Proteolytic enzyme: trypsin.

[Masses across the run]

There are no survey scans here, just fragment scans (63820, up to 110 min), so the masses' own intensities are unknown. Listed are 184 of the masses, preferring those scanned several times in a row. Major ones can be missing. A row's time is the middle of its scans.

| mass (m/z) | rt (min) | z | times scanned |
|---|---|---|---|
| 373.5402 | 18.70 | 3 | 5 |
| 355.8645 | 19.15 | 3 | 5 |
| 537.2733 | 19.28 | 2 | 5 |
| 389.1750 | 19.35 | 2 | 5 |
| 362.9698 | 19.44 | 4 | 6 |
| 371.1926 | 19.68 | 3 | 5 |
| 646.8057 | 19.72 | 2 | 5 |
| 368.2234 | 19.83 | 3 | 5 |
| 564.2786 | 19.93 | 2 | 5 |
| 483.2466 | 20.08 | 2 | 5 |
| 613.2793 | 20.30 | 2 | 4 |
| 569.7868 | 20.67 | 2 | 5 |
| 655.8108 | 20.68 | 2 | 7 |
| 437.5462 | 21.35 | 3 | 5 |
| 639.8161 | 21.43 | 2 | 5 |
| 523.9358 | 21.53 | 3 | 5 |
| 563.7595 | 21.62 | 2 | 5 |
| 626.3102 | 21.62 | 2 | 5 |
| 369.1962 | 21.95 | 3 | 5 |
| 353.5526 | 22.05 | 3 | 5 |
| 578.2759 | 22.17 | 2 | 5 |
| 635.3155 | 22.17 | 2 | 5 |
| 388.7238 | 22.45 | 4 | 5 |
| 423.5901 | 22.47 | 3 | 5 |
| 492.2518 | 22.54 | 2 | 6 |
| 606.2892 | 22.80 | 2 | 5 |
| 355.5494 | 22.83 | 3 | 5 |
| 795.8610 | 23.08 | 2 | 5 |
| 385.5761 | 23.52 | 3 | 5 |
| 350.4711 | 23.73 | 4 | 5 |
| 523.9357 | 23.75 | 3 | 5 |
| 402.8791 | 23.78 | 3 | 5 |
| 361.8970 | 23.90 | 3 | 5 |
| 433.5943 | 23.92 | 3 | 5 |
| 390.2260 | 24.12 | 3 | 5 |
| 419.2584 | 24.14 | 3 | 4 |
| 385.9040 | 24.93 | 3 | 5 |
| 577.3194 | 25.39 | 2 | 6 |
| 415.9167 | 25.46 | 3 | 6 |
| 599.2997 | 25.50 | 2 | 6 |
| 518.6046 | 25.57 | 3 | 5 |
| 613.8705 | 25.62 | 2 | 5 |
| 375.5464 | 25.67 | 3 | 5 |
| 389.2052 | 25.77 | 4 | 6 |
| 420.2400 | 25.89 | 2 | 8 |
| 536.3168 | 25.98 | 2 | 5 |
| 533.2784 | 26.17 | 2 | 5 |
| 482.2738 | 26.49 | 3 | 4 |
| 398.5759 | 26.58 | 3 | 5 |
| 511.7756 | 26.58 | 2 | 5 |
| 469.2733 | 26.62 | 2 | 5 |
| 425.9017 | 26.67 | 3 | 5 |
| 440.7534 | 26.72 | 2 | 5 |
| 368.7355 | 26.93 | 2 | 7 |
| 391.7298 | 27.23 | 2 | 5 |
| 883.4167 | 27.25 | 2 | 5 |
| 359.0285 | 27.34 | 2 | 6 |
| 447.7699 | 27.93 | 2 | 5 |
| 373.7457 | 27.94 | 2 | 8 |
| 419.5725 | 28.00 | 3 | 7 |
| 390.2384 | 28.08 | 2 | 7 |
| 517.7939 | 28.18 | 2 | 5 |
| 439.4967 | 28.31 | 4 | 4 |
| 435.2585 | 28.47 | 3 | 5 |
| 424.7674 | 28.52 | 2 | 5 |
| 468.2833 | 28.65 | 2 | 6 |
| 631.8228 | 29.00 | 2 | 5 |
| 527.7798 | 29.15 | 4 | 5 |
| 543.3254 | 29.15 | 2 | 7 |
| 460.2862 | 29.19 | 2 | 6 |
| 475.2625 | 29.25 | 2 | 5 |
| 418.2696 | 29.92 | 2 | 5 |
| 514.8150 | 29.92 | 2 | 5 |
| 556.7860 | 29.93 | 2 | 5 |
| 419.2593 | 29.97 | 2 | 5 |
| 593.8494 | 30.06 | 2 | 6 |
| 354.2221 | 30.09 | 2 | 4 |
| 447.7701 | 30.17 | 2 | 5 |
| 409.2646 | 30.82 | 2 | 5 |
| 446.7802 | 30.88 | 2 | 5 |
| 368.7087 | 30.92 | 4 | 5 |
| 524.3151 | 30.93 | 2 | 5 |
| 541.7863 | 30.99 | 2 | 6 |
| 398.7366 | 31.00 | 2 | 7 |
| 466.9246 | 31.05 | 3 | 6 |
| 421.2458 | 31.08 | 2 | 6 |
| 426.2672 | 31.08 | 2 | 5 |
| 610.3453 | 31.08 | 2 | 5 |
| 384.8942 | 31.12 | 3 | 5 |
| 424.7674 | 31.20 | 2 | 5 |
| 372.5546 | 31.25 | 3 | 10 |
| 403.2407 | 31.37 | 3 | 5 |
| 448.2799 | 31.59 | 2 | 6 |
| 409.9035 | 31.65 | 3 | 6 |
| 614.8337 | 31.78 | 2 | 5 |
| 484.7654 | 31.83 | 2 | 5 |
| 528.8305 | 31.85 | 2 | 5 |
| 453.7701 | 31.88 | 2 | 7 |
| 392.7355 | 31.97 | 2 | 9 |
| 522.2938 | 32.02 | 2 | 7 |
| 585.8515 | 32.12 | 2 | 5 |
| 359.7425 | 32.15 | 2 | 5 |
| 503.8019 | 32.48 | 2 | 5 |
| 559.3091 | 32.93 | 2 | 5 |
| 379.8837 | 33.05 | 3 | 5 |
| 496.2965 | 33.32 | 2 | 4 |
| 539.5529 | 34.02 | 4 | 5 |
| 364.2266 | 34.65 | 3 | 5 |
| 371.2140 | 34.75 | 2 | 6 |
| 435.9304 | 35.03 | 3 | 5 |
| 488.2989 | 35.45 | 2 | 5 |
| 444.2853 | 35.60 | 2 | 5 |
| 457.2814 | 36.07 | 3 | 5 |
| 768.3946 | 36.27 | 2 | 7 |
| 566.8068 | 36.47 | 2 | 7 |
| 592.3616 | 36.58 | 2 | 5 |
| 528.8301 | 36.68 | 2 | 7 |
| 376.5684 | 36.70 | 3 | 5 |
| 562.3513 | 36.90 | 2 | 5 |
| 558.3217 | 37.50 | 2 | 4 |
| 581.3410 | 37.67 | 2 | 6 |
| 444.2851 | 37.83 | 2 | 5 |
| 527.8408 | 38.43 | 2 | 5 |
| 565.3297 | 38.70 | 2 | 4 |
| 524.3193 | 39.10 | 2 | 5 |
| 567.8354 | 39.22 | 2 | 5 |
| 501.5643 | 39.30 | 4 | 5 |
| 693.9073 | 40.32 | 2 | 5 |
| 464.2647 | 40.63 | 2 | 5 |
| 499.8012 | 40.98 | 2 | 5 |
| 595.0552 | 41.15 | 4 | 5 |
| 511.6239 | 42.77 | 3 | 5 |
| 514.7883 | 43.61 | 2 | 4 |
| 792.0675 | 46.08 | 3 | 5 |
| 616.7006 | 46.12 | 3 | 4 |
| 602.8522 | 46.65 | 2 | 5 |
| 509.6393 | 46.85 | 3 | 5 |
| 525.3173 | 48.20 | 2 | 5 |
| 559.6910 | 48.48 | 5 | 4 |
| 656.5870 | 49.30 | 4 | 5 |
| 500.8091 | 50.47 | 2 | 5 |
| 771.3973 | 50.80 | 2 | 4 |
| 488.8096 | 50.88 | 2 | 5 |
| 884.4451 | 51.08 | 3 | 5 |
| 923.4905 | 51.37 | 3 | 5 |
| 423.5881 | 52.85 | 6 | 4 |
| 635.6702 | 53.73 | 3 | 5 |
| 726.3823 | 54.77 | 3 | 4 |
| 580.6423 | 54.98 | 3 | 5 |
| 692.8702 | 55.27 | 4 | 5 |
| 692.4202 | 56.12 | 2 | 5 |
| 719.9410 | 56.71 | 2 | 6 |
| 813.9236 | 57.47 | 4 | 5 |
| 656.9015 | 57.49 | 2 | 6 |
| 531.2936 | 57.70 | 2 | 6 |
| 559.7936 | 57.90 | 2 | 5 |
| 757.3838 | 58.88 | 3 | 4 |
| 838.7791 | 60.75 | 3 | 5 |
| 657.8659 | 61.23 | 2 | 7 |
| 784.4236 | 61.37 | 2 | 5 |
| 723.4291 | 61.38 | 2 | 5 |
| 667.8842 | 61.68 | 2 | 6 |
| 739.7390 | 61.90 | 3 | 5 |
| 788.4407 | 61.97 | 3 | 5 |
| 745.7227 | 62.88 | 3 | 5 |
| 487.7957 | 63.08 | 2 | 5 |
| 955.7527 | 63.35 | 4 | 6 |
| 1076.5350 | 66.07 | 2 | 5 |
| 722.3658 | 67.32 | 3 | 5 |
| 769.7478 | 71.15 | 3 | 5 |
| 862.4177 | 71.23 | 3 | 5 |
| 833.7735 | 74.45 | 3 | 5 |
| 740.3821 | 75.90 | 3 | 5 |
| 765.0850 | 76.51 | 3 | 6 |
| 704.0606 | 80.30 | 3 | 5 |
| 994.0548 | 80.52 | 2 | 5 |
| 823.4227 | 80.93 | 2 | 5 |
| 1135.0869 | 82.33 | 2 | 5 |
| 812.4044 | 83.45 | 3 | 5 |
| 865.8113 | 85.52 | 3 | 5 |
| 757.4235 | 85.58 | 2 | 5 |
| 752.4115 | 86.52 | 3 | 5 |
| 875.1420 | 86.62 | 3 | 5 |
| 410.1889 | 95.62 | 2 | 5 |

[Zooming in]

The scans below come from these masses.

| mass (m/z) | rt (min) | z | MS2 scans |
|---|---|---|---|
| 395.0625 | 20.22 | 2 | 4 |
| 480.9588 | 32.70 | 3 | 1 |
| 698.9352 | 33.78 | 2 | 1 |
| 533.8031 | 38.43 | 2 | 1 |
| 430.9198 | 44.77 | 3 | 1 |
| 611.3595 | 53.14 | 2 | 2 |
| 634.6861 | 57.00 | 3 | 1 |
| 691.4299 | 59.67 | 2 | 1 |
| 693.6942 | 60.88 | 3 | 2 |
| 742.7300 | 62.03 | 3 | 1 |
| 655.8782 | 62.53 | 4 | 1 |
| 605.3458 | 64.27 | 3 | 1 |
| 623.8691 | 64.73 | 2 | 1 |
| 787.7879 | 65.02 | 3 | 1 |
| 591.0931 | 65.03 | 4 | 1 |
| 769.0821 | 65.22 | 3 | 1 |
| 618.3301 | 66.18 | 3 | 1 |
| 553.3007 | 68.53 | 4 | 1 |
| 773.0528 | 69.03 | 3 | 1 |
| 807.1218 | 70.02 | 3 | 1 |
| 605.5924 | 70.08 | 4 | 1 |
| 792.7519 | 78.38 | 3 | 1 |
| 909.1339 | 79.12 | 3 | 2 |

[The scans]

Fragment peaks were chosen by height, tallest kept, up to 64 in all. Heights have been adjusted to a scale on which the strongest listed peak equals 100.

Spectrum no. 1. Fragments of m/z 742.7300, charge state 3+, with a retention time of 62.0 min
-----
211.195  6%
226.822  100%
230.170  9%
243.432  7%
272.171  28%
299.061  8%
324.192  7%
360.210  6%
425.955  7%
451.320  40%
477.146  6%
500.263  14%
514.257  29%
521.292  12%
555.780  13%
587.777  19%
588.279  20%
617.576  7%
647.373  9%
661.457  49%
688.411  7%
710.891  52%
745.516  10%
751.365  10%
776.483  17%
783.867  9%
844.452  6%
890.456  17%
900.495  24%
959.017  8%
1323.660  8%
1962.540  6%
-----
Peptide: [+304.2071]-NIDNEHM[+15.9949]YLDPIK[+304.2071] (confidence 99%)
Fragment ions:
-----
211.195  6% = ?
226.822  100% = ?
230.170  9% = ?
243.432  7% = ?
272.171  28% = ?
299.061  8% = ?
324.192  7% = ?
360.210  6% = ?
425.955  7% = ?
451.320  40% = y1
477.146  6% = ?
500.263  14% = ?
514.257  29% = b6^2
521.292  12% = ?
555.780  13% = ?
587.777  19% = b7^2
588.279  20% = b7^2 13C
617.576  7% = ?
647.373  9% = b3
661.457  49% = y3
688.411  7% = ?
710.891  52% = ?
745.516  10% = ?
751.365  10% = ?
776.483  17% = y4
783.867  9% = ?
844.452  6% = ?
890.456  17% = b5
900.495  24% = ?
959.017  8% = ?
1323.660  8% = ?
1962.540  6% = ?
-----

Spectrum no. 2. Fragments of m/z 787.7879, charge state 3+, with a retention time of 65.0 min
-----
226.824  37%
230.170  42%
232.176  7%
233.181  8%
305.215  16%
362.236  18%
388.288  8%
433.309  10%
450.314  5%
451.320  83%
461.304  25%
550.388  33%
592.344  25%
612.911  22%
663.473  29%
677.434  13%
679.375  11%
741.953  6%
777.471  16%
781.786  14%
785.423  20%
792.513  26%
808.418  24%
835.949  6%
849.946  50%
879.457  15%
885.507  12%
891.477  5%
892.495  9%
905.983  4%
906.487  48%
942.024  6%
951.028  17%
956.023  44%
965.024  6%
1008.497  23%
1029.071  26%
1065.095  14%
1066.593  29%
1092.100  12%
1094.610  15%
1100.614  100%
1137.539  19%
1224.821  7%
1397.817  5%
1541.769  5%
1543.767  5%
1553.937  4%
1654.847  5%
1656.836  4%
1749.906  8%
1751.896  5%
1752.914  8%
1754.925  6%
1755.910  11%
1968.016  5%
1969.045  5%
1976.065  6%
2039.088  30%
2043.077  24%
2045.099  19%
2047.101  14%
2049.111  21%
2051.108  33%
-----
Peptide: [+304.2071]-GVMSEAEEK[+304.2071]ELVK[+304.2071] (confidence 99%)
Fragment ions:
-----
226.824  37% = ?
230.170  42% = ?
232.176  7% = ?
233.181  8% = ?
305.215  16% = cleaved tag
362.236  18% = b1
388.288  8% = ?
433.309  10% = a2
450.314  5% = ?
451.320  83% = y1
461.304  25% = b2
550.388  33% = y2
592.344  25% = b3
612.911  22% = y5^2
663.473  29% = y3
677.434  13% = y6^2
679.375  11% = b4
741.953  6% = y7^2
777.471  16% = y8^2
781.786  14% = p-H2O^3
785.423  20% = b9^2
792.513  26% = y4
808.418  24% = b5
835.949  6% = ?
849.946  50% = b10^2
879.457  15% = b6
885.507  12% = y10^2
891.477  5% = ?
892.495  9% = ?
905.983  4% = ?
906.487  48% = b11^2
942.024  6% = y11-H2O^2
951.028  17% = y11^2
956.023  44% = b12^2
965.024  6% = ?
1008.497  23% = b7
1029.071  26% = ?
1065.095  14% = ?
1066.593  29% = ?
1092.100  12% = ?
1094.610  15% = ?
1100.614  100% = ?
1137.539  19% = b8
1224.821  7% = y5
1397.817  5% = ?
1541.769  5% = ?
1543.767  5% = ?
1553.937  4% = y8
1654.847  5% = ?
1656.836  4% = ?
1749.906  8% = ?
1751.896  5% = ?
1752.914  8% = ?
1754.925  6% = ?
1755.910  11% = ?
1968.016  5% = ?
1969.045  5% = ?
1976.065  6% = ?
2039.088  30% = ?
2043.077  24% = ?
2045.099  19% = ?
2047.101  14% = ?
2049.111  21% = ?
2051.108  33% = ?
-----

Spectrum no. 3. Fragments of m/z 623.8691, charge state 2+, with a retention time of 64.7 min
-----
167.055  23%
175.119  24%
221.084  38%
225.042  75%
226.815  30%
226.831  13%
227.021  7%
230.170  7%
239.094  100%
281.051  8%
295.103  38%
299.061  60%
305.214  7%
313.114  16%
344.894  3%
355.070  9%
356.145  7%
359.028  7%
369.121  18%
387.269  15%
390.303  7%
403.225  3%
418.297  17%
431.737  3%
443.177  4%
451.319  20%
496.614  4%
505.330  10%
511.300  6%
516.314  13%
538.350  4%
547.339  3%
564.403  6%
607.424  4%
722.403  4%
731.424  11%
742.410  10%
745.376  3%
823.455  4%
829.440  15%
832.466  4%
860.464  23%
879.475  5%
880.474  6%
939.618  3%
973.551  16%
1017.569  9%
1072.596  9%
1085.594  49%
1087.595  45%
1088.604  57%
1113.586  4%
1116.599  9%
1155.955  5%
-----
Peptide: [+304.2071]-ISPEELVR (confidence 99%)
Fragment ions:
-----
167.055  23% = ?
175.119  24% = y1
221.084  38% = ?
225.042  75% = ?
226.815  30% = ?
226.831  13% = ?
227.021  7% = ?
230.170  7% = ?
239.094  100% = ?
281.051  8% = ?
295.103  38% = ?
299.061  60% = ?
305.214  7% = cleaved tag
313.114  16% = ?
344.894  3% = ?
355.070  9% = ?
356.145  7% = ?
359.028  7% = ?
369.121  18% = ?
387.269  15% = y3
390.303  7% = a1
403.225  3% = ?
418.297  17% = b1
431.737  3% = ?
443.177  4% = ?
451.319  20% = ?
496.614  4% = ?
505.330  10% = b2
511.300  6% = ?
516.314  13% = y4
538.350  4% = ?
547.339  3% = ?
564.403  6% = ?
607.424  4% = ?
722.403  4% = ?
731.424  11% = b4
742.410  10% = y6
745.376  3% = ?
823.455  4% = ?
829.440  15% = y7
832.466  4% = a5
860.464  23% = b5
879.475  5% = ?
880.474  6% = ?
939.618  3% = ?
973.551  16% = b6
1017.569  9% = ?
1072.596  9% = ?
1085.594  49% = ?
1087.595  45% = ?
1088.604  57% = ?
1113.586  4% = ?
1116.599  9% = ?
1155.955  5% = ?
-----

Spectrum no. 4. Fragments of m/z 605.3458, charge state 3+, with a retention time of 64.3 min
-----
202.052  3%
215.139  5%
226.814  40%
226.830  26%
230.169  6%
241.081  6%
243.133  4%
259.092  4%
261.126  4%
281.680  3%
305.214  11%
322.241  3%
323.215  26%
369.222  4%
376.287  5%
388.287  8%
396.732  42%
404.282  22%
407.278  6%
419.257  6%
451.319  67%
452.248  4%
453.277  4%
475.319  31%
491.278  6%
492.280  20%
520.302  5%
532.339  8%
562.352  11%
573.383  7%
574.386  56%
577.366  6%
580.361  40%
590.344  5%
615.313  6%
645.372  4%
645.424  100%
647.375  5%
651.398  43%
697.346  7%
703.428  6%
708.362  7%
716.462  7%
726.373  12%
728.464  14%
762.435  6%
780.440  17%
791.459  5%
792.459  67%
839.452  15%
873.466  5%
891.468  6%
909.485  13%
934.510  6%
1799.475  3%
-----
Peptide: [+304.2071]-VAVAM[+15.9949]IEEAEK[+304.2071] (confidence 99%)
Fragment ions:
-----
202.052  3% = ?
215.139  5% = int. IE-CO
226.814  40% = ?
226.830  26% = ?
230.169  6% = ?
241.081  6% = int. EE-H2O
243.133  4% = int. IE
259.092  4% = int. EE
261.126  4% = int. M[+15.9949]I
281.680  3% = y2-H2O^2
305.214  11% = cleaved tag
322.241  3% = ?
323.215  26% = ?
369.222  4% = ?
376.287  5% = a1
388.287  8% = ?
396.732  42% = ?
404.282  22% = b1
407.278  6% = ?
419.257  6% = ?
451.319  67% = y1
452.248  4% = ?
453.277  4% = ?
475.319  31% = b2
491.278  6% = ?
492.280  20% = ?
520.302  5% = ?
532.339  8% = ?
562.352  11% = y2-H2O
573.383  7% = ?
574.386  56% = b3
577.366  6% = ?
580.361  40% = y2
590.344  5% = ?
615.313  6% = ?
645.372  4% = ?
645.424  100% = b4
647.375  5% = ?
651.398  43% = y3
697.346  7% = ?
703.428  6% = ?
708.362  7% = ?
716.462  7% = ?
726.373  12% = ?
728.464  14% = b5-CH4SO
762.435  6% = y4-H2O
780.440  17% = y4
791.459  5% = ?
792.459  67% = b5
839.452  15% = ?
873.466  5% = ?
891.468  6% = y5-H2O
909.485  13% = y5
934.510  6% = ?
1799.475  3% = ?
-----

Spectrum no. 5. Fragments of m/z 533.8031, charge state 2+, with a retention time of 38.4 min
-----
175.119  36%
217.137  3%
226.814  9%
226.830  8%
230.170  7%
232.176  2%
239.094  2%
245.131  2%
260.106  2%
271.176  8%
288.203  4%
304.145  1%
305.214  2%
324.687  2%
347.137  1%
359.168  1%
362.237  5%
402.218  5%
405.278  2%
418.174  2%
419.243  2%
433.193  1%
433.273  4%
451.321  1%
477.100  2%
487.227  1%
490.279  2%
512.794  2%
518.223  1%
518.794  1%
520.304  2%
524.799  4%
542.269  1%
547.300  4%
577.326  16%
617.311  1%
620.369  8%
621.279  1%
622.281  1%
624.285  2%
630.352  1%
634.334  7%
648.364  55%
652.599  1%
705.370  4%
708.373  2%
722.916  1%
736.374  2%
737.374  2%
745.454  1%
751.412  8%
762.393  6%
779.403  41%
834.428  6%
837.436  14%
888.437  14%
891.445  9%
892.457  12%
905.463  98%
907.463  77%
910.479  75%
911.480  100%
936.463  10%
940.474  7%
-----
Peptide: [+304.2071]-GASGAMIR (confidence 99%)
Fragment ions:
-----
175.119  36% = y1
217.137  3% = ?
226.814  9% = ?
226.830  8% = ?
230.170  7% = ?
232.176  2% = ?
239.094  2% = ?
245.131  2% = ?
260.106  2% = int. GAM
271.176  8% = y2-NH3
288.203  4% = y2
304.145  1% = ?
305.214  2% = cleaved tag
324.687  2% = ?
347.137  1% = int. SGAM
359.168  1% = ?
362.237  5% = b1
402.218  5% = y3-NH3
405.278  2% = a2
418.174  2% = ?
419.243  2% = y3
433.193  1% = ?
433.273  4% = b2
451.321  1% = ?
477.100  2% = ?
487.227  1% = ?
490.279  2% = y4
512.794  2% = ?
518.223  1% = ?
518.794  1% = ?
520.304  2% = b3
524.799  4% = p-H2O^2
542.269  1% = ?
547.300  4% = y5
577.326  16% = b4
617.311  1% = y6-NH3
620.369  8% = a5
621.279  1% = ?
622.281  1% = ?
624.285  2% = ?
630.352  1% = b5-H2O
634.334  7% = y6
648.364  55% = b5
652.599  1% = ?
705.370  4% = y7
708.373  2% = ?
722.916  1% = ?
736.374  2% = ?
737.374  2% = ?
745.454  1% = ?
751.412  8% = a6
762.393  6% = ?
779.403  41% = b6
834.428  6% = ?
837.436  14% = ?
888.437  14% = ?
891.445  9% = ?
892.457  12% = ?
905.463  98% = ?
907.463  77% = ?
910.479  75% = ?
911.480  100% = ?
936.463  10% = ?
940.474  7% = ?
-----

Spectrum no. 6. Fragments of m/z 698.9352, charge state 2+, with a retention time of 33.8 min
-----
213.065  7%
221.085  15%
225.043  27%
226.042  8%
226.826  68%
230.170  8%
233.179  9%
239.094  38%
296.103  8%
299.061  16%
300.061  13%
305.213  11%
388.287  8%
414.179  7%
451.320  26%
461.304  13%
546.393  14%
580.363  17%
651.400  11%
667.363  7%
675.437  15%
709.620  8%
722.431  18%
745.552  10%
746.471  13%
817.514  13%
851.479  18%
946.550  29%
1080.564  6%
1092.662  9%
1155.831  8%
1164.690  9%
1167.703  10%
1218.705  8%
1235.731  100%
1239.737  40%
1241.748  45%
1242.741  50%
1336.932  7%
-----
Peptide: LK[+304.2071]EAAEK[+304.2071] (confidence 99%)
Fragment ions:
-----
213.065  7% = ?
221.085  15% = ?
225.043  27% = ?
226.042  8% = ?
226.826  68% = ?
230.170  8% = ?
233.179  9% = ?
239.094  38% = ?
296.103  8% = ?
299.061  16% = ?
300.061  13% = ?
305.213  11% = cleaved tag
388.287  8% = ?
414.179  7% = ?
451.320  26% = y1
461.304  13% = ?
546.393  14% = b2
580.363  17% = y2
651.400  11% = y3
667.363  7% = ?
675.437  15% = b3
709.620  8% = ?
722.431  18% = y4
745.552  10% = ?
746.471  13% = b4
817.514  13% = b5
851.479  18% = y5
946.550  29% = b6
1080.564  6% = ?
1092.662  9% = ?
1155.831  8% = ?
1164.690  9% = ?
1167.703  10% = ?
1218.705  8% = ?
1235.731  100% = ?
1239.737  40% = ?
1241.748  45% = ?
1242.741  50% = ?
1336.932  7% = ?
-----

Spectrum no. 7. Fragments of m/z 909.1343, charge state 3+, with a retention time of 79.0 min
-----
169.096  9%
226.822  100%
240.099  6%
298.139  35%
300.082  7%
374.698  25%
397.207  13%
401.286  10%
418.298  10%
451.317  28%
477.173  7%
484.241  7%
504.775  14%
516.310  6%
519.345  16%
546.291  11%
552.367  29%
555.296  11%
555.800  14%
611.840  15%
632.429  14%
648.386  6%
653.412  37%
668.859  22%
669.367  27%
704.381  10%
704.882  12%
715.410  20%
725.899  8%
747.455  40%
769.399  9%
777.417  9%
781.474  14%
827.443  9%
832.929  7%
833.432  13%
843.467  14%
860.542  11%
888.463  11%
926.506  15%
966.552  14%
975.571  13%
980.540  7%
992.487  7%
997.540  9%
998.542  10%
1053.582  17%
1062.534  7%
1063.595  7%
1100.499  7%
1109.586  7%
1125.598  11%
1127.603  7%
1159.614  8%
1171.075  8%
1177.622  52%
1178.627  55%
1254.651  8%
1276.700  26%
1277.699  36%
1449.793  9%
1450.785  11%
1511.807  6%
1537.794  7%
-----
Peptide: [+304.2071]-RGDDFITLNAEQAM[+15.9949]QGAADILR (confidence 99%)
Fragment ions:
-----
169.096  9% = ?
226.822  100% = ?
240.099  6% = ?
298.139  35% = ?
300.082  7% = ?
374.698  25% = b4^2
397.207  13% = ?
401.286  10% = y3
418.298  10% = ?
451.317  28% = ?
477.173  7% = ?
484.241  7% = ?
504.775  14% = b6^2
516.310  6% = y4
519.345  16% = ?
546.291  11% = b7-H2O^2
552.367  29% = ?
555.296  11% = b7^2
555.800  14% = b7^2 13C
611.840  15% = b8^2
632.429  14% = ?
648.386  6% = ?
653.412  37% = ?
668.859  22% = b9^2
669.367  27% = b9^2 13C
704.381  10% = b10^2
704.882  12% = b10^2 13C
715.410  20% = y7
725.899  8% = ?
747.455  40% = ?
769.399  9% = ?
777.417  9% = ?
781.474  14% = ?
827.443  9% = ?
832.929  7% = b12^2
833.432  13% = b12^2 13C
843.467  14% = y8
860.542  11% = ?
888.463  11% = ?
926.506  15% = y9-CH4SO
966.552  14% = ?
975.571  13% = ?
980.540  7% = ?
992.487  7% = ?
997.540  9% = y10-CH4SO
998.542  10% = y10-CH4SO 13C
1053.582  17% = ?
1062.534  7% = ?
1063.595  7% = ?
1100.499  7% = ?
1109.586  7% = b7
1125.598  11% = y11-CH4SO
1127.603  7% = ?
1159.614  8% = ?
1171.075  8% = ?
1177.622  52% = ?
1178.627  55% = ?
1254.651  8% = ?
1276.700  26% = ?
1277.699  36% = ?
1449.793  9% = ?
1450.785  11% = ?
1511.807  6% = ?
1537.794  7% = ?
-----
Likely interfering peptide: [+304.2071]-LTIDLDSDVPAEVSGQQTTK[+304.2071] (3+), giving 451.317: y1; 519.345: b2; 552.367: y2; 632.429: b3; 653.412: y3; 747.455: b4; 781.474: y4; 860.542: b5; 966.552: y6; 975.571: b6; 1053.582: y7; 1177.622: b8; 1276.700: b9

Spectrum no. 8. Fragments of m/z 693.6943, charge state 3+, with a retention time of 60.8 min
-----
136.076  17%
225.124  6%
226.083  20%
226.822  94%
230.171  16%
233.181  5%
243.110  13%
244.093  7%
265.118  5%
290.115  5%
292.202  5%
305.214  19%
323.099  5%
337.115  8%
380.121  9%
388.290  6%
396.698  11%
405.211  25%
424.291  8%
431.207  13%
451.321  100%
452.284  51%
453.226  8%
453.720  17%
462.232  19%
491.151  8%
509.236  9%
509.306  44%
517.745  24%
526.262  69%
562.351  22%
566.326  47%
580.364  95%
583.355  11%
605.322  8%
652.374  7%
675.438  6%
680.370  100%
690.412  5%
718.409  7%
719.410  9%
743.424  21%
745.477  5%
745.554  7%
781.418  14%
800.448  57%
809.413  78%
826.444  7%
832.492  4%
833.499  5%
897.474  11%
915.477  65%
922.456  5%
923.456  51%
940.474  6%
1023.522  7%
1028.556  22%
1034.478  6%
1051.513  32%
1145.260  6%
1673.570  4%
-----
Peptide: [+304.2071]-FGGNENQLDGYEK[+304.2071] (confidence 99%)
Fragment ions:
-----
136.076  17% = immonium Y
225.124  6% = ?
226.083  20% = int. NE-H2O
226.822  94% = ?
230.171  16% = ?
233.181  5% = ?
243.110  13% = int. NQ
244.093  7% = int. NE
265.118  5% = ?
290.115  5% = ?
292.202  5% = ?
305.214  19% = cleaved tag
323.099  5% = ?
337.115  8% = ?
380.121  9% = ?
388.290  6% = ?
396.698  11% = ?
405.211  25% = ?
424.291  8% = a1
431.207  13% = ?
451.321  100% = y1
452.284  51% = b1
453.226  8% = ?
453.720  17% = ?
462.232  19% = ?
491.151  8% = ?
509.236  9% = ?
509.306  44% = b2
517.745  24% = ?
526.262  69% = ?
562.351  22% = y2-H2O
566.326  47% = b3
580.364  95% = y2
583.355  11% = ?
605.322  8% = ?
652.374  7% = a4
675.438  6% = ?
680.370  100% = b4
690.412  5% = ?
718.409  7% = ?
719.410  9% = ?
743.424  21% = y3
745.477  5% = ?
745.554  7% = ?
781.418  14% = a5
800.448  57% = y4
809.413  78% = b5
826.444  7% = ?
832.492  4% = ?
833.499  5% = ?
897.474  11% = y5-H2O
915.477  65% = y5
922.456  5% = ?
923.456  51% = b6
940.474  6% = ?
1023.522  7% = a7
1028.556  22% = y6
1034.478  6% = ?
1051.513  32% = b7
1145.260  6% = ?
1673.570  4% = ?
-----

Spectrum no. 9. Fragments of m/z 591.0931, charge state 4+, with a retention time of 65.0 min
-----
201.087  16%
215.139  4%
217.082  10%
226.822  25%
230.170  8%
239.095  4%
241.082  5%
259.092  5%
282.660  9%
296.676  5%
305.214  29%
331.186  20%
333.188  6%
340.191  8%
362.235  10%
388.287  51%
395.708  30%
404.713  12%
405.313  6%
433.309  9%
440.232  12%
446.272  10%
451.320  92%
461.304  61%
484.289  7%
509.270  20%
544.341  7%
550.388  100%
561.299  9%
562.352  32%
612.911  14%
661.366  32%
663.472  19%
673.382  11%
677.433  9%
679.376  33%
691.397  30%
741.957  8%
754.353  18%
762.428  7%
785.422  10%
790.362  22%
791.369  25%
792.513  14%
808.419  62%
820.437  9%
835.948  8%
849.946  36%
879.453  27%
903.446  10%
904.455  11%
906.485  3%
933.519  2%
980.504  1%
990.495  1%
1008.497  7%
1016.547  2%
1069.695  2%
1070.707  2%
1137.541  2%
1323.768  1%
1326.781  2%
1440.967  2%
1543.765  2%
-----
Same neutral mass as scan 2, in a different charge state and at about the same time. Recurring here: scan 2's b11^2, y1, y2, y3, y4, y5^2, y6^2 and y7^2.
Peptide: [+304.2071]-GVMSEAEEK[+304.2071]ELVK[+304.2071] (confidence 99%)
Fragment ions:
-----
201.087  16% = int. EA
215.139  4% = ?
217.082  10% = int. SE
226.822  25% = ?
230.170  8% = ?
239.095  4% = ?
241.082  5% = int. EE-H2O
259.092  5% = int. EE
282.660  9% = ?
296.676  5% = ?
305.214  29% = cleaved tag
331.186  20% = ?
333.188  6% = ?
340.191  8% = ?
362.235  10% = b1
388.287  51% = ?
395.708  30% = ?
404.713  12% = ?
405.313  6% = ?
433.309  9% = a2
440.232  12% = ?
446.272  10% = ?
451.320  92% = y1
461.304  61% = b2
484.289  7% = ?
509.270  20% = ?
544.341  7% = int. EK[+304.2071]-H2O
550.388  100% = y2
561.299  9% = ?
562.352  32% = int. EK[+304.2071]
612.911  14% = y5^2
661.366  32% = b4-H2O
663.472  19% = y3
673.382  11% = int. EEK[+304.2071]-H2O
677.433  9% = y6^2
679.376  33% = b4
691.397  30% = int. EEK[+304.2071]
741.957  8% = y7^2
754.353  18% = ?
762.428  7% = int. AEEK[+304.2071]
785.422  10% = b9^2
790.362  22% = ?
791.369  25% = ?
792.513  14% = y4
808.419  62% = b5
820.437  9% = int. EEK[+304.2071]E
835.948  8% = ?
849.946  36% = b10^2
879.453  27% = b6
903.446  10% = ?
904.455  11% = ?
906.485  3% = b11^2
933.519  2% = ?
980.504  1% = a7
990.495  1% = b7-H2O
1008.497  7% = b7
1016.547  2% = ?
1069.695  2% = ?
1070.707  2% = ?
1137.541  2% = b8
1323.768  1% = ?
1326.781  2% = ?
1440.967  2% = ?
1543.765  2% = ?
-----
Likely interfering peptide: [+304.2071]-M[+15.9949]GMNIINDDITGR (3+), giving 333.188: y3; 446.272: y4; 509.270: b2; 561.299: y5; 754.353: b4; 903.446: y8

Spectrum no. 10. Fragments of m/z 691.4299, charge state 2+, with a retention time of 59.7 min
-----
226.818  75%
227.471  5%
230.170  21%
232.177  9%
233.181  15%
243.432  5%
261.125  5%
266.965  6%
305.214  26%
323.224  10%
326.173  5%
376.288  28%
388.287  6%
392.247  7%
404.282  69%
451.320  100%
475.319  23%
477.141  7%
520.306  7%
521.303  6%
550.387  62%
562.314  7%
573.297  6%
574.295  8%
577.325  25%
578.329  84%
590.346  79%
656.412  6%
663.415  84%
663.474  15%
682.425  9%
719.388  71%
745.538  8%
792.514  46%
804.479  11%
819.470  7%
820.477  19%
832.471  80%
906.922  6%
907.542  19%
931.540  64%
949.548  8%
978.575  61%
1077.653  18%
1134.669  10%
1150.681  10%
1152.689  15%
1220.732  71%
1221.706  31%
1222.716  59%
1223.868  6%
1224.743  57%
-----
Peptide: [+304.2071]-VADEIVK[+304.2071] (confidence 95%)
Fragment ions:
-----
226.818  75% = ?
227.471  5% = ?
230.170  21% = ?
232.177  9% = ?
233.181  15% = ?
243.432  5% = ?
261.125  5% = ?
266.965  6% = ?
305.214  26% = cleaved tag
323.224  10% = ?
326.173  5% = ?
376.288  28% = a1
388.287  6% = ?
392.247  7% = ?
404.282  69% = b1
451.320  100% = y1
475.319  23% = b2
477.141  7% = ?
520.306  7% = ?
521.303  6% = ?
550.387  62% = y2
562.314  7% = ?
573.297  6% = ?
574.295  8% = ?
577.325  25% = ?
578.329  84% = ?
590.346  79% = b3
656.412  6% = ?
663.415  84% = ?
663.474  15% = y3
682.425  9% = p-H2O^2
719.388  71% = b4
745.538  8% = ?
792.514  46% = y4
804.479  11% = a5
819.470  7% = ?
820.477  19% = ?
832.471  80% = b5
906.922  6% = ?
907.542  19% = y5
931.540  64% = b6
949.548  8% = ?
978.575  61% = y6
1077.653  18% = ?
1134.669  10% = ?
1150.681  10% = ?
1152.689  15% = ?
1220.732  71% = ?
1221.706  31% = ?
1222.716  59% = ?
1223.868  6% = ?
1224.743  57% = ?
-----

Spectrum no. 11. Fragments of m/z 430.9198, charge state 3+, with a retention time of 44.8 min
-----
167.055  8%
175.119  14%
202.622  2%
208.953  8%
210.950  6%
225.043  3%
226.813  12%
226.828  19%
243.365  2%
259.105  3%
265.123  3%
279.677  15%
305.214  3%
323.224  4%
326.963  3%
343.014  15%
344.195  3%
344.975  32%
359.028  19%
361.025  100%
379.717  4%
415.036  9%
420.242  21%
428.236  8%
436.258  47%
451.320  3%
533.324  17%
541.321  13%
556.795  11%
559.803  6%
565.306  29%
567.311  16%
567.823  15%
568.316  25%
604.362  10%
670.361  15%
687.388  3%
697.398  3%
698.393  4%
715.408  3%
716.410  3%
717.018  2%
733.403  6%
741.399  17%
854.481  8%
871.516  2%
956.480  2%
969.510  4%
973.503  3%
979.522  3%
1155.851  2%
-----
Peptide: [+304.2071]-DLAELNRR (confidence 99%)
Fragment ions:
-----
167.055  8% = ?
175.119  14% = y1
202.622  2% = ?
208.953  8% = ?
210.950  6% = ?
225.043  3% = ?
226.813  12% = ?
226.828  19% = ?
243.365  2% = ?
259.105  3% = ?
265.123  3% = ?
279.677  15% = y4^2
305.214  3% = cleaved tag
323.224  4% = ?
326.963  3% = ?
343.014  15% = ?
344.195  3% = y5^2
344.975  32% = ?
359.028  19% = ?
361.025  100% = ?
379.717  4% = y6^2
415.036  9% = ?
420.242  21% = b1
428.236  8% = y3-NH3
436.258  47% = y7^2
451.320  3% = ?
533.324  17% = b2
541.321  13% = y4-NH3
556.795  11% = ?
559.803  6% = ?
565.306  29% = ?
567.311  16% = ?
567.823  15% = ?
568.316  25% = ?
604.362  10% = b3
670.361  15% = y5-NH3
687.388  3% = y5
697.398  3% = ?
698.393  4% = ?
715.408  3% = ?
716.410  3% = ?
717.018  2% = ?
733.403  6% = b4
741.399  17% = y6-NH3
854.481  8% = y7-NH3
871.516  2% = y7
956.480  2% = ?
969.510  4% = ?
973.503  3% = ?
979.522  3% = ?
1155.851  2% = ?
-----

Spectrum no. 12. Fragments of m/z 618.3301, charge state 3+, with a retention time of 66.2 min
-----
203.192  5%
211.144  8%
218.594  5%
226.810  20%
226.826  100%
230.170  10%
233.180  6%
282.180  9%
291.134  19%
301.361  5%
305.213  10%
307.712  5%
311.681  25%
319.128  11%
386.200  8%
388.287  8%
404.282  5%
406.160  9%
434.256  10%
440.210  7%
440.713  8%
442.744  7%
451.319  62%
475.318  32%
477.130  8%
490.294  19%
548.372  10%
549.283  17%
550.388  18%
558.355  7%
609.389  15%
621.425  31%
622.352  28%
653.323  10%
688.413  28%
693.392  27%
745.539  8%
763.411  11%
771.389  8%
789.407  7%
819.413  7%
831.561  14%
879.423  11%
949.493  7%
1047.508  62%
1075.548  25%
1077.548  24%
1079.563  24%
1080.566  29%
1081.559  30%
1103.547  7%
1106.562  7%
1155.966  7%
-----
Peptide: [+304.2071]-GLM[+15.9949]AIPAPESEYVR (confidence 90%)
Fragment ions:
-----
203.192  5% = ?
211.144  8% = ?
218.594  5% = ?
226.810  20% = ?
226.826  100% = ?
230.170  10% = ?
233.180  6% = ?
282.180  9% = ?
291.134  19% = ?
301.361  5% = ?
305.213  10% = cleaved tag
307.712  5% = ?
311.681  25% = ?
319.128  11% = ?
386.200  8% = ?
388.287  8% = ?
404.282  5% = ?
406.160  9% = ?
434.256  10% = ?
440.210  7% = y7^2
440.713  8% = ?
442.744  7% = ?
451.319  62% = ?
475.318  32% = b2
477.130  8% = ?
490.294  19% = ?
548.372  10% = ?
549.283  17% = ?
550.388  18% = ?
558.355  7% = b3-CH4SO
609.389  15% = ?
621.425  31% = ?
622.352  28% = b3
653.323  10% = y5
688.413  28% = ?
693.392  27% = b4
745.539  8% = ?
763.411  11% = ?
771.389  8% = ?
789.407  7% = ?
819.413  7% = ?
831.561  14% = ?
879.423  11% = y7
949.493  7% = ?
1047.508  62% = y9
1075.548  25% = ?
1077.548  24% = ?
1079.563  24% = ?
1080.566  29% = ?
1081.559  30% = ?
1103.547  7% = ?
1106.562  7% = ?
1155.966  7% = ?
-----

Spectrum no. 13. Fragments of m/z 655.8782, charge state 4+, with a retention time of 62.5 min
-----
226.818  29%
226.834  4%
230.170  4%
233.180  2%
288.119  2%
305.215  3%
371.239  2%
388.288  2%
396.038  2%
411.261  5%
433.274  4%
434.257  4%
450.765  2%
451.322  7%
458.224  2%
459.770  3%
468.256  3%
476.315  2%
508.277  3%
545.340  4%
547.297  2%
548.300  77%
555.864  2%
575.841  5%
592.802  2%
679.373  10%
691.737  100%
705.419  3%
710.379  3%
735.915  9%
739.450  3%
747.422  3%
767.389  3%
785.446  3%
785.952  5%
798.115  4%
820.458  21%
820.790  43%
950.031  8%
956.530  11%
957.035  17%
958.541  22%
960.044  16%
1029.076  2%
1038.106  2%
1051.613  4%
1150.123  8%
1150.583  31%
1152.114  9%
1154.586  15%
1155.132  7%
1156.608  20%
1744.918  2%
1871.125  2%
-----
Peptide: [+304.2071]-QDPVRDQTLIVTEVK[+304.2071]DR (confidence 99%)
Fragment ions:
-----
226.818  29% = ?
226.834  4% = ?
230.170  4% = ?
233.180  2% = ?
288.119  2% = ?
305.215  3% = cleaved tag
371.239  2% = ?
388.288  2% = ?
396.038  2% = ?
411.261  5% = y4^2
433.274  4% = b1
434.257  4% = ?
450.765  2% = b5^2
451.322  7% = ?
458.224  2% = int. DQTL
459.770  3% = ?
468.256  3% = int. DPVR
476.315  2% = ?
508.277  3% = b6^2
545.340  4% = ?
547.297  2% = ?
548.300  77% = b2
555.864  2% = ?
575.841  5% = y7^2
592.802  2% = ?
679.373  10% = b9^2
691.737  100% = y15^3
705.419  3% = y3-NH3
710.379  3% = ?
735.915  9% = b10^2
739.450  3% = y10^2
747.422  3% = ?
767.389  3% = ?
785.446  3% = b11^2
785.952  5% = b11^2 13C
798.115  4% = ?
820.458  21% = ?
820.790  43% = ?
950.031  8% = b14^2
956.530  11% = ?
957.035  17% = ?
958.541  22% = ?
960.044  16% = ?
1029.076  2% = ?
1038.106  2% = ?
1051.613  4% = y6
1150.123  8% = ?
1150.583  31% = ?
1152.114  9% = ?
1154.586  15% = ?
1155.132  7% = ?
1156.608  20% = ?
1744.918  2% = ?
1871.125  2% = ?
-----

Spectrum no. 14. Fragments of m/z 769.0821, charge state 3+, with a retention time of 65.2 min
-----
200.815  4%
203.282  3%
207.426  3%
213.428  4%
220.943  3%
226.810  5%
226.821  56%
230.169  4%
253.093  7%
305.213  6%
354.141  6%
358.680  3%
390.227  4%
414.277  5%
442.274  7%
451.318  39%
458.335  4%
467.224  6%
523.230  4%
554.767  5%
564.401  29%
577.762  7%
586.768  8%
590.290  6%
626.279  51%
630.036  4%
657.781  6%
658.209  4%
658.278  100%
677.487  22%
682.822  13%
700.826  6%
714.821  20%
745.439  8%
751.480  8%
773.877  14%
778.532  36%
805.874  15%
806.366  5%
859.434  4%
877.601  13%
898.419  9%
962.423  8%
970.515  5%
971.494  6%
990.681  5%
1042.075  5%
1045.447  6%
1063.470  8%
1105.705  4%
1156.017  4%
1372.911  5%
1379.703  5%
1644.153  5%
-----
Peptide: [+304.2071]-HM[+15.9949]EEDTHDLVTLIK[+304.2071] (confidence 99%)
Fragment ions:
-----
200.815  4% = ?
203.282  3% = ?
207.426  3% = ?
213.428  4% = ?
220.943  3% = ?
226.810  5% = ?
226.821  56% = ?
230.169  4% = ?
253.093  7% = int. HD
305.213  6% = cleaved tag
354.141  6% = int. DTH
358.680  3% = ?
390.227  4% = ?
414.277  5% = a1
442.274  7% = b1
451.318  39% = y1
458.335  4% = ?
467.224  6% = int. THDL
523.230  4% = b6-H2O^2
554.767  5% = ?
564.401  29% = y2
577.762  7% = ?
586.768  8% = ?
590.290  6% = ?
626.279  51% = ?
630.036  4% = ?
657.781  6% = ?
658.209  4% = ?
658.278  100% = b8^2
677.487  22% = y3
682.822  13% = ?
700.826  6% = ?
714.821  20% = b9^2
745.439  8% = ?
751.480  8% = ?
773.877  14% = ?
778.532  36% = y4
805.874  15% = b11-H2O^2
806.366  5% = ?
859.434  4% = ?
877.601  13% = y5
898.419  9% = b5-CH4SO
962.423  8% = b5
970.515  5% = ?
971.494  6% = ?
990.681  5% = y6
1042.075  5% = ?
1045.447  6% = b6-H2O
1063.470  8% = b6
1105.705  4% = y7
1156.017  4% = ?
1372.911  5% = ?
1379.703  5% = ?
1644.153  5% = ?
-----

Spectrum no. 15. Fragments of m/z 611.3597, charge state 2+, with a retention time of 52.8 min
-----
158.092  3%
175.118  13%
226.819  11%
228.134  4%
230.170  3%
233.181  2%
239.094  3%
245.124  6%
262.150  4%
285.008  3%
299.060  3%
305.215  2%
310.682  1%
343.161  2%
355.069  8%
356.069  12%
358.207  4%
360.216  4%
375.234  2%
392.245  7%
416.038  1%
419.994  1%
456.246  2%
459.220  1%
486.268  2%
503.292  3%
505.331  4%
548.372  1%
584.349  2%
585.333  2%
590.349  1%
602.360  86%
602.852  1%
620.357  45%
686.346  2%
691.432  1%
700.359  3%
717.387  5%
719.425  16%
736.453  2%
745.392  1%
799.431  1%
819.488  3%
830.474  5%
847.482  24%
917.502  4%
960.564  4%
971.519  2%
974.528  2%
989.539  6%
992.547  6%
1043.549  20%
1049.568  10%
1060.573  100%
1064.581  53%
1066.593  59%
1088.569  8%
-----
Peptide: [+304.2071]-SIDVQISR (confidence 99%)
Fragment ions:
-----
158.092  3% = y1-NH3
175.118  13% = y1
226.819  11% = ?
228.134  4% = int. VQ
230.170  3% = ?
233.181  2% = ?
239.094  3% = ?
245.124  6% = y2-NH3
262.150  4% = y2
285.008  3% = ?
299.060  3% = ?
305.215  2% = cleaved tag
310.682  1% = ?
343.161  2% = int. DVQ
355.069  8% = ?
356.069  12% = ?
358.207  4% = y3-NH3
360.216  4% = ?
375.234  2% = y3
392.245  7% = b1
416.038  1% = ?
419.994  1% = ?
456.246  2% = int. IDVQ
459.220  1% = ?
486.268  2% = y4-NH3
503.292  3% = y4
505.331  4% = b2
548.372  1% = ?
584.349  2% = y5-H2O
585.333  2% = y5-NH3
590.349  1% = ?
602.360  86% = y5
602.852  1% = ?
620.357  45% = b3
686.346  2% = ?
691.432  1% = a4
700.359  3% = y6-NH3
717.387  5% = y6
719.425  16% = b4
736.453  2% = ?
745.392  1% = ?
799.431  1% = ?
819.488  3% = a5
830.474  5% = y7
847.482  24% = b5
917.502  4% = ?
960.564  4% = b6
971.519  2% = ?
974.528  2% = ?
989.539  6% = ?
992.547  6% = ?
1043.549  20% = ?
1049.568  10% = ?
1060.573  100% = ?
1064.581  53% = ?
1066.593  59% = ?
1088.569  8% = ?
-----

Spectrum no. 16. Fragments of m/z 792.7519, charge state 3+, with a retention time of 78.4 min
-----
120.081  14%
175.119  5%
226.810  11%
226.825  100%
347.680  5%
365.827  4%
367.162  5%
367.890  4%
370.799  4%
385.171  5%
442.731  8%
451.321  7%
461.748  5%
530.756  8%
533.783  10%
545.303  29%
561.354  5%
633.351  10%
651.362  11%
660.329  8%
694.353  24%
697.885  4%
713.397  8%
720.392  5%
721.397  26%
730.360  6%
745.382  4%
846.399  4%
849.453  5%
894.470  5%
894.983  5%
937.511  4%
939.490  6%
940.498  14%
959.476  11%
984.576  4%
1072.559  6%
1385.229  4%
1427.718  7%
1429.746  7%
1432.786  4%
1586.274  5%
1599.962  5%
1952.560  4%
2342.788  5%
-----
Peptide: [+304.2071]-NM[+15.9949]QPGETLLIIADDPATTR (confidence 90%)
Fragment ions:
-----
120.081  14% = ?
175.119  5% = y1
226.810  11% = ?
226.825  100% = ?
347.680  5% = ?
365.827  4% = ?
367.162  5% = ?
367.890  4% = ?
370.799  4% = ?
385.171  5% = ?
442.731  8% = ?
451.321  7% = ?
461.748  5% = ?
530.756  8% = ?
533.783  10% = ?
545.303  29% = y5
561.354  5% = ?
633.351  10% = ?
651.362  11% = ?
660.329  8% = y6
694.353  24% = b3
697.885  4% = ?
713.397  8% = ?
720.392  5% = ?
721.397  26% = ?
730.360  6% = ?
745.382  4% = ?
846.399  4% = y8
849.453  5% = ?
894.470  5% = ?
894.983  5% = ?
937.511  4% = ?
939.490  6% = ?
940.498  14% = ?
959.476  11% = y9
984.576  4% = ?
1072.559  6% = y10
1385.229  4% = ?
1427.718  7% = ?
1429.746  7% = ?
1432.786  4% = ?
1586.274  5% = ?
1599.962  5% = ?
1952.560  4% = ?
2342.788  5% = ?
-----

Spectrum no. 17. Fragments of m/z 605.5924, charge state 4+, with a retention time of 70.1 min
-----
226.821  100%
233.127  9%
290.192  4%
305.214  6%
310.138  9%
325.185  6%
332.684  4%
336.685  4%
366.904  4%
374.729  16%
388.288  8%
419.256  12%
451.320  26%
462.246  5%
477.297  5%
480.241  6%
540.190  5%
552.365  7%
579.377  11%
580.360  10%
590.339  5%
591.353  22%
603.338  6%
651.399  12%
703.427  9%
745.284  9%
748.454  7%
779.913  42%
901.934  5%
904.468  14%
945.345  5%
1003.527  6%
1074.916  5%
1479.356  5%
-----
Peptide: [+304.2071]-TK[+304.2071]DLDFDDLPAEK[+304.2071] (confidence 99%)
Fragment ions:
-----
226.821  100% = ?
233.127  9% = ?
290.192  4% = ?
305.214  6% = cleaved tag
310.138  9% = ?
325.185  6% = ?
332.684  4% = ?
336.685  4% = ?
366.904  4% = ?
374.729  16% = y4^2
388.288  8% = ?
419.256  12% = ?
451.320  26% = y1
462.246  5% = ?
477.297  5% = b3^2
480.241  6% = ?
540.190  5% = ?
552.365  7% = ?
579.377  11% = ?
580.360  10% = y2
590.339  5% = ?
591.353  22% = b5^2
603.338  6% = ?
651.399  12% = y3
703.427  9% = ?
745.284  9% = ?
748.454  7% = y4
779.913  42% = b8^2
901.934  5% = ?
904.468  14% = ?
945.345  5% = ?
1003.527  6% = ?
1074.916  5% = ?
1479.356  5% = ?
-----

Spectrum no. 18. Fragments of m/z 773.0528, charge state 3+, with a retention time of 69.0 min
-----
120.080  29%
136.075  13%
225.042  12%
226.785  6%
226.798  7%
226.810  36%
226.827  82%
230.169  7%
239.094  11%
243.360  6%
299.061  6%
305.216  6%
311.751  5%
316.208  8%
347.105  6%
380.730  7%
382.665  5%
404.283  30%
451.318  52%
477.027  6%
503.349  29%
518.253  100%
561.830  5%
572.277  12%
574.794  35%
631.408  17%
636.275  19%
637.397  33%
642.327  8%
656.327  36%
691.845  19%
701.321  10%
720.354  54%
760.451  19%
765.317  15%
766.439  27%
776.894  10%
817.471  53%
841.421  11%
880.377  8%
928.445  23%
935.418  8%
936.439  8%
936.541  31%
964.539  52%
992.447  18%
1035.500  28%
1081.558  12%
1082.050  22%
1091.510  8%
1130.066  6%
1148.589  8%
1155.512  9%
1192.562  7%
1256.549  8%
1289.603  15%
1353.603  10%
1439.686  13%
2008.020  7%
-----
Peptide: [+304.2071]-VVQEGFPTYGGLEGGAM[+15.9949]ER (confidence 99%)
Fragment ions:
-----
120.080  29% = immonium F
136.075  13% = immonium Y
225.042  12% = ?
226.785  6% = ?
226.798  7% = ?
226.810  36% = ?
226.827  82% = ?
230.169  7% = ?
239.094  11% = ?
243.360  6% = ?
299.061  6% = ?
305.216  6% = cleaved tag
311.751  5% = ?
316.208  8% = ?
347.105  6% = ?
380.730  7% = ?
382.665  5% = ?
404.283  30% = b1
451.318  52% = ?
477.027  6% = ?
503.349  29% = b2
518.253  100% = ?
561.830  5% = ?
572.277  12% = y6-CH4SO
574.794  35% = ?
631.408  17% = b3
636.275  19% = y6
637.397  33% = ?
642.327  8% = ?
656.327  36% = ?
691.845  19% = ?
701.321  10% = y7-CH4SO
720.354  54% = ?
760.451  19% = b4
765.317  15% = y7
766.439  27% = ?
776.894  10% = ?
817.471  53% = b5
841.421  11% = ?
880.377  8% = ?
928.445  23% = y10-CH4SO
935.418  8% = y9
936.439  8% = ?
936.541  31% = a6
964.539  52% = b6
992.447  18% = y10
1035.500  28% = ?
1081.558  12% = ?
1082.050  22% = ?
1091.510  8% = y11-CH4SO
1130.066  6% = ?
1148.589  8% = ?
1155.512  9% = y11
1192.562  7% = y12-CH4SO
1256.549  8% = y12
1289.603  15% = y13-CH4SO
1353.603  10% = y13
1439.686  13% = ?
2008.020  7% = ?
-----

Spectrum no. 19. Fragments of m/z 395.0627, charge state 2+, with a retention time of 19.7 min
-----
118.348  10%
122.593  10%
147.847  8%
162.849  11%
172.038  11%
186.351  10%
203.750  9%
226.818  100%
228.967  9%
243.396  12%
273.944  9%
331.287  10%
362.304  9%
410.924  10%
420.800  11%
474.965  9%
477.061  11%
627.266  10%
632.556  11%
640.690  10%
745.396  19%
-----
Peptide: not identified

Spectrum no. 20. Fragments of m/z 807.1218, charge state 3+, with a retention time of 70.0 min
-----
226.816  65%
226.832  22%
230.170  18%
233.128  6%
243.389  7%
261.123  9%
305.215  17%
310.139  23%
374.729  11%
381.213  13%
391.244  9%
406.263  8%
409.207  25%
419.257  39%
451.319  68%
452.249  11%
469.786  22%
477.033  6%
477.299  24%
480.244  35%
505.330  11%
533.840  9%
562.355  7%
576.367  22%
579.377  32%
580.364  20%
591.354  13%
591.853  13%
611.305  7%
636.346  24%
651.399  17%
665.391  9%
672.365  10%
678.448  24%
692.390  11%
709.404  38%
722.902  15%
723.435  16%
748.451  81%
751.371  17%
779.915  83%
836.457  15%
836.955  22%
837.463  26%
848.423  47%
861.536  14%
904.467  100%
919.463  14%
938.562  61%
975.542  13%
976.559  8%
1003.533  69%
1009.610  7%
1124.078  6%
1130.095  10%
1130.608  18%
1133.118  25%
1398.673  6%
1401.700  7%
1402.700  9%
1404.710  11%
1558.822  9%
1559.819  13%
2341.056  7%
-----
Same neutral mass as scan 17, at another charge and at about the same time. Shared peaks include that scan's b3^2, b5^2, b8^2, y1, y2, y3, y4 and y4^2.
Peptide: [+304.2071]-TK[+304.2071]DLDFDDLPAEK[+304.2071] (confidence 99%)
Fragment ions:
-----
226.816  65% = ?
226.832  22% = ?
230.170  18% = ?
233.128  6% = ?
243.389  7% = ?
261.123  9% = ?
305.215  17% = cleaved tag
310.139  23% = ?
374.729  11% = y4^2
381.213  13% = ?
391.244  9% = ?
406.263  8% = b1
409.207  25% = ?
419.257  39% = ?
451.319  68% = y1
452.249  11% = ?
469.786  22% = ?
477.033  6% = ?
477.299  24% = b3^2
480.244  35% = ?
505.330  11% = ?
533.840  9% = b4^2
562.355  7% = y2-H2O
576.367  22% = ?
579.377  32% = ?
580.364  20% = y2
591.354  13% = b5^2
591.853  13% = b5^2 13C
611.305  7% = ?
636.346  24% = ?
651.399  17% = y3
665.391  9% = ?
672.365  10% = ?
678.448  24% = ?
692.390  11% = ?
709.404  38% = ?
722.902  15% = ?
723.435  16% = ?
748.451  81% = y4
751.371  17% = ?
779.915  83% = b8^2
836.457  15% = b9^2
836.955  22% = b9^2 13C
837.463  26% = b9^2 13C2
848.423  47% = ?
861.536  14% = y5
904.467  100% = ?
919.463  14% = ?
938.562  61% = ?
975.542  13% = ?
976.559  8% = y6
1003.533  69% = ?
1009.610  7% = ?
1124.078  6% = ?
1130.095  10% = ?
1130.608  18% = ?
1133.118  25% = ?
1398.673  6% = ?
1401.700  7% = ?
1402.700  9% = ?
1404.710  11% = ?
1558.822  9% = b8
1559.819  13% = b8 13C
2341.056  7% = ?
-----
Likely interfering peptide: [+304.2071]-NPSSVDVPPDVAPYVQK[+304.2071] (3+), giving 579.377: y2; 678.448: y3; 904.467: b6; 938.562: y5; 1003.533: b7

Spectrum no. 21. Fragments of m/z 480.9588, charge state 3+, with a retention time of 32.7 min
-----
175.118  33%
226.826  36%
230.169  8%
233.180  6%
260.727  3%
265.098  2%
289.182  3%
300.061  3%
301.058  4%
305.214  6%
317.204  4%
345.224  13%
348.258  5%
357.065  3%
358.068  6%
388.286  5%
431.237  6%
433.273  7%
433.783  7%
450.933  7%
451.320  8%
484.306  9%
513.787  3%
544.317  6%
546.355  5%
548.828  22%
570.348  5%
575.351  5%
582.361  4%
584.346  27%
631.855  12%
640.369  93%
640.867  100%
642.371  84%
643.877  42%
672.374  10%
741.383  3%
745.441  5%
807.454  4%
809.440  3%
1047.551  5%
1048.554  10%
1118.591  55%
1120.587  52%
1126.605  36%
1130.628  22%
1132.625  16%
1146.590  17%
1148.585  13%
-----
Peptide: [+304.2071]-EK[+304.2071]TEAVR (confidence 90%)
Fragment ions:
-----
175.118  33% = y1
226.826  36% = ?
230.169  8% = ?
233.180  6% = ?
260.727  3% = ?
265.098  2% = ?
289.182  3% = ?
300.061  3% = ?
301.058  4% = ?
305.214  6% = cleaved tag
317.204  4% = ?
345.224  13% = y3
348.258  5% = ?
357.065  3% = ?
358.068  6% = ?
388.286  5% = ?
431.237  6% = ?
433.273  7% = ?
433.783  7% = b2^2
450.933  7% = ?
451.320  8% = ?
484.306  9% = b3^2
513.787  3% = ?
544.317  6% = ?
546.355  5% = ?
548.828  22% = b4^2
570.348  5% = ?
575.351  5% = ?
582.361  4% = ?
584.346  27% = b5^2
631.855  12% = ?
640.369  93% = ?
640.867  100% = ?
642.371  84% = ?
643.877  42% = ?
672.374  10% = ?
741.383  3% = ?
745.441  5% = ?
807.454  4% = ?
809.440  3% = ?
1047.551  5% = ?
1048.554  10% = ?
1118.591  55% = ?
1120.587  52% = ?
1126.605  36% = ?
1130.628  22% = ?
1132.625  16% = ?
1146.590  17% = ?
1148.585  13% = ?
-----

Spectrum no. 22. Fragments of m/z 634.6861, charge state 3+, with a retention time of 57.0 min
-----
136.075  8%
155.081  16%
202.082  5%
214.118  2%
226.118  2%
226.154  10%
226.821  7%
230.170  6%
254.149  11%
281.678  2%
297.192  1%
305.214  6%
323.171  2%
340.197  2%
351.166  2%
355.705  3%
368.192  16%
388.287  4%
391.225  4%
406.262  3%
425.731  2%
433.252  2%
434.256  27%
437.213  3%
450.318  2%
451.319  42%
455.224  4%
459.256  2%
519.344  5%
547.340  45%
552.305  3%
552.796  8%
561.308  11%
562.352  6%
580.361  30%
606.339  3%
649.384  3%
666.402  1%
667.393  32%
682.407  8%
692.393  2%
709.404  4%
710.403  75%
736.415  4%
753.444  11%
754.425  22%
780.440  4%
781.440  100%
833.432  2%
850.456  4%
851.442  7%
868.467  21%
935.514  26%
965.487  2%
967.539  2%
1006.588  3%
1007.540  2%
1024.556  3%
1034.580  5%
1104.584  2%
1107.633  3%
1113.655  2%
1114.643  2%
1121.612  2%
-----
Peptide: [+304.2071]-EIYAPGVNSSEK[+304.2071] (confidence 99%)
Fragment ions:
-----
136.075  8% = immonium Y
155.081  16% = int. PG
202.082  5% = int. NS
214.118  2% = int. VN
226.118  2% = int. APG
226.154  10% = ?
226.821  7% = ?
230.170  6% = ?
254.149  11% = int. PGV
281.678  2% = y2-H2O^2
297.192  1% = ?
305.214  6% = cleaved tag
323.171  2% = ?
340.197  2% = ?
351.166  2% = ?
355.705  3% = ?
368.192  16% = int. PGVN
388.287  4% = ?
391.225  4% = ?
406.262  3% = a1
425.731  2% = y5-H2O^2
433.252  2% = ?
434.256  27% = b1
437.213  3% = ?
450.318  2% = ?
451.319  42% = y1
455.224  4% = int. PGVNS
459.256  2% = ?
519.344  5% = a2
547.340  45% = b2
552.305  3% = y8-H2O^2
552.796  8% = y8-NH3^2
561.308  11% = y8^2
562.352  6% = y2-H2O
580.361  30% = y2
606.339  3% = ?
649.384  3% = y3-H2O
666.402  1% = ?
667.393  32% = y3
682.407  8% = a3
692.393  2% = b3-H2O
709.404  4% = ?
710.403  75% = b3
736.415  4% = y4-H2O
753.444  11% = a4
754.425  22% = y4
780.440  4% = ?
781.440  100% = b4
833.432  2% = ?
850.456  4% = y5-H2O
851.442  7% = y5-NH3
868.467  21% = y5
935.514  26% = b6
965.487  2% = ?
967.539  2% = y6
1006.588  3% = a7
1007.540  2% = ?
1024.556  3% = y7
1034.580  5% = b7
1104.584  2% = y8-NH3
1107.633  3% = ?
1113.655  2% = ?
1114.643  2% = ?
1121.612  2% = y8
-----

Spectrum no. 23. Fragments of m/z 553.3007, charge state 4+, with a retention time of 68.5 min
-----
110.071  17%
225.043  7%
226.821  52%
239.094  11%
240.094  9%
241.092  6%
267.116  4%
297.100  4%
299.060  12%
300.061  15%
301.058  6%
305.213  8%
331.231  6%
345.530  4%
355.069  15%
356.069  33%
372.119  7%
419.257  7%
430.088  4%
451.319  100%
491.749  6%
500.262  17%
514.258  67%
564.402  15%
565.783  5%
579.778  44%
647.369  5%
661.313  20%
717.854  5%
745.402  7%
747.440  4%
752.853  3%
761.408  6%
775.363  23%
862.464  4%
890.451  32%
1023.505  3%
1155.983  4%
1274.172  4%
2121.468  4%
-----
Against scan 1, this peptide measures about 15.99 Da lighter. Shared peaks include that scan's b3, b5, b6^2 and y1. Shifted by that mass, divided by the ion's charge: that scan's b7^2 to 579.778.
Peptide: [+304.2071]-NIDNEHMYLDPIK[+304.2071] (confidence 99%)
Fragment ions:
-----
110.071  17% = immonium H
225.043  7% = ?
226.821  52% = ?
239.094  11% = ?
240.094  9% = ?
241.092  6% = ?
267.116  4% = ?
297.100  4% = ?
299.060  12% = ?
300.061  15% = ?
301.058  6% = ?
305.213  8% = cleaved tag
331.231  6% = y3^2
345.530  4% = ?
355.069  15% = ?
356.069  33% = ?
372.119  7% = ?
419.257  7% = b1
430.088  4% = ?
451.319  100% = y1
491.749  6% = ?
500.262  17% = ?
514.258  67% = b6^2
564.402  15% = y2
565.783  5% = ?
579.778  44% = b7^2
647.369  5% = b3
661.313  20% = b8^2
717.854  5% = b9^2
745.402  7% = ?
747.440  4% = ?
752.853  3% = ?
761.408  6% = b4
775.363  23% = b10^2
862.464  4% = ?
890.451  32% = b5
1023.505  3% = ?
1155.983  4% = ?
1274.172  4% = ?
2121.468  4% = ?
-----

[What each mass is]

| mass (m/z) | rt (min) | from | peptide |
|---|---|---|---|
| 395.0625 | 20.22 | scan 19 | unassigned |
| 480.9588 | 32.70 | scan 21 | [+304.2071]-EK[+304.2071]TEAVR |
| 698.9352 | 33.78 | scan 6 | LK[+304.2071]EAAEK[+304.2071] |
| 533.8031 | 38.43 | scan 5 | [+304.2071]-GASGAMIR |
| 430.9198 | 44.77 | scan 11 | [+304.2071]-DLAELNRR |
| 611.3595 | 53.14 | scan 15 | [+304.2071]-SIDVQISR |
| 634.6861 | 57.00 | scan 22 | [+304.2071]-EIYAPGVNSSEK[+304.2071] |
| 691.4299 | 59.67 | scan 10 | [+304.2071]-VADEIVK[+304.2071] |
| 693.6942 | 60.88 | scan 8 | [+304.2071]-FGGNENQLDGYEK[+304.2071] |
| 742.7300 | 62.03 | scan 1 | [+304.2071]-NIDNEHM[+15.9949]YLDPIK[+304.2071] |
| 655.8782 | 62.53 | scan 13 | [+304.2071]-QDPVRDQTLIVTEVK[+304.2071]DR |
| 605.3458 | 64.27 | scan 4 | [+304.2071]-VAVAM[+15.9949]IEEAEK[+304.2071] |
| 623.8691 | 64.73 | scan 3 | [+304.2071]-ISPEELVR |
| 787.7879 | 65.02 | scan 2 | [+304.2071]-GVMSEAEEK[+304.2071]ELVK[+304.2071] |
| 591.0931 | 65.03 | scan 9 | [+304.2071]-GVMSEAEEK[+304.2071]ELVK[+304.2071] |
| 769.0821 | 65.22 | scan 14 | [+304.2071]-HM[+15.9949]EEDTHDLVTLIK[+304.2071] |
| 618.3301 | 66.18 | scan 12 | [+304.2071]-GLM[+15.9949]AIPAPESEYVR |
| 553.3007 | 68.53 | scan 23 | [+304.2071]-NIDNEHMYLDPIK[+304.2071] |
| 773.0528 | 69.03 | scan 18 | [+304.2071]-VVQEGFPTYGGLEGGAM[+15.9949]ER |
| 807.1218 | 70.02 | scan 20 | [+304.2071]-TK[+304.2071]DLDFDDLPAEK[+304.2071] |
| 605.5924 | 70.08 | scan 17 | [+304.2071]-TK[+304.2071]DLDFDDLPAEK[+304.2071] |
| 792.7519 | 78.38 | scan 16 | [+304.2071]-NM[+15.9949]QPGETLLIIADDPATTR |
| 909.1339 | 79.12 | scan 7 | [+304.2071]-RGDDFITLNAEQAM[+15.9949]QGAADILR |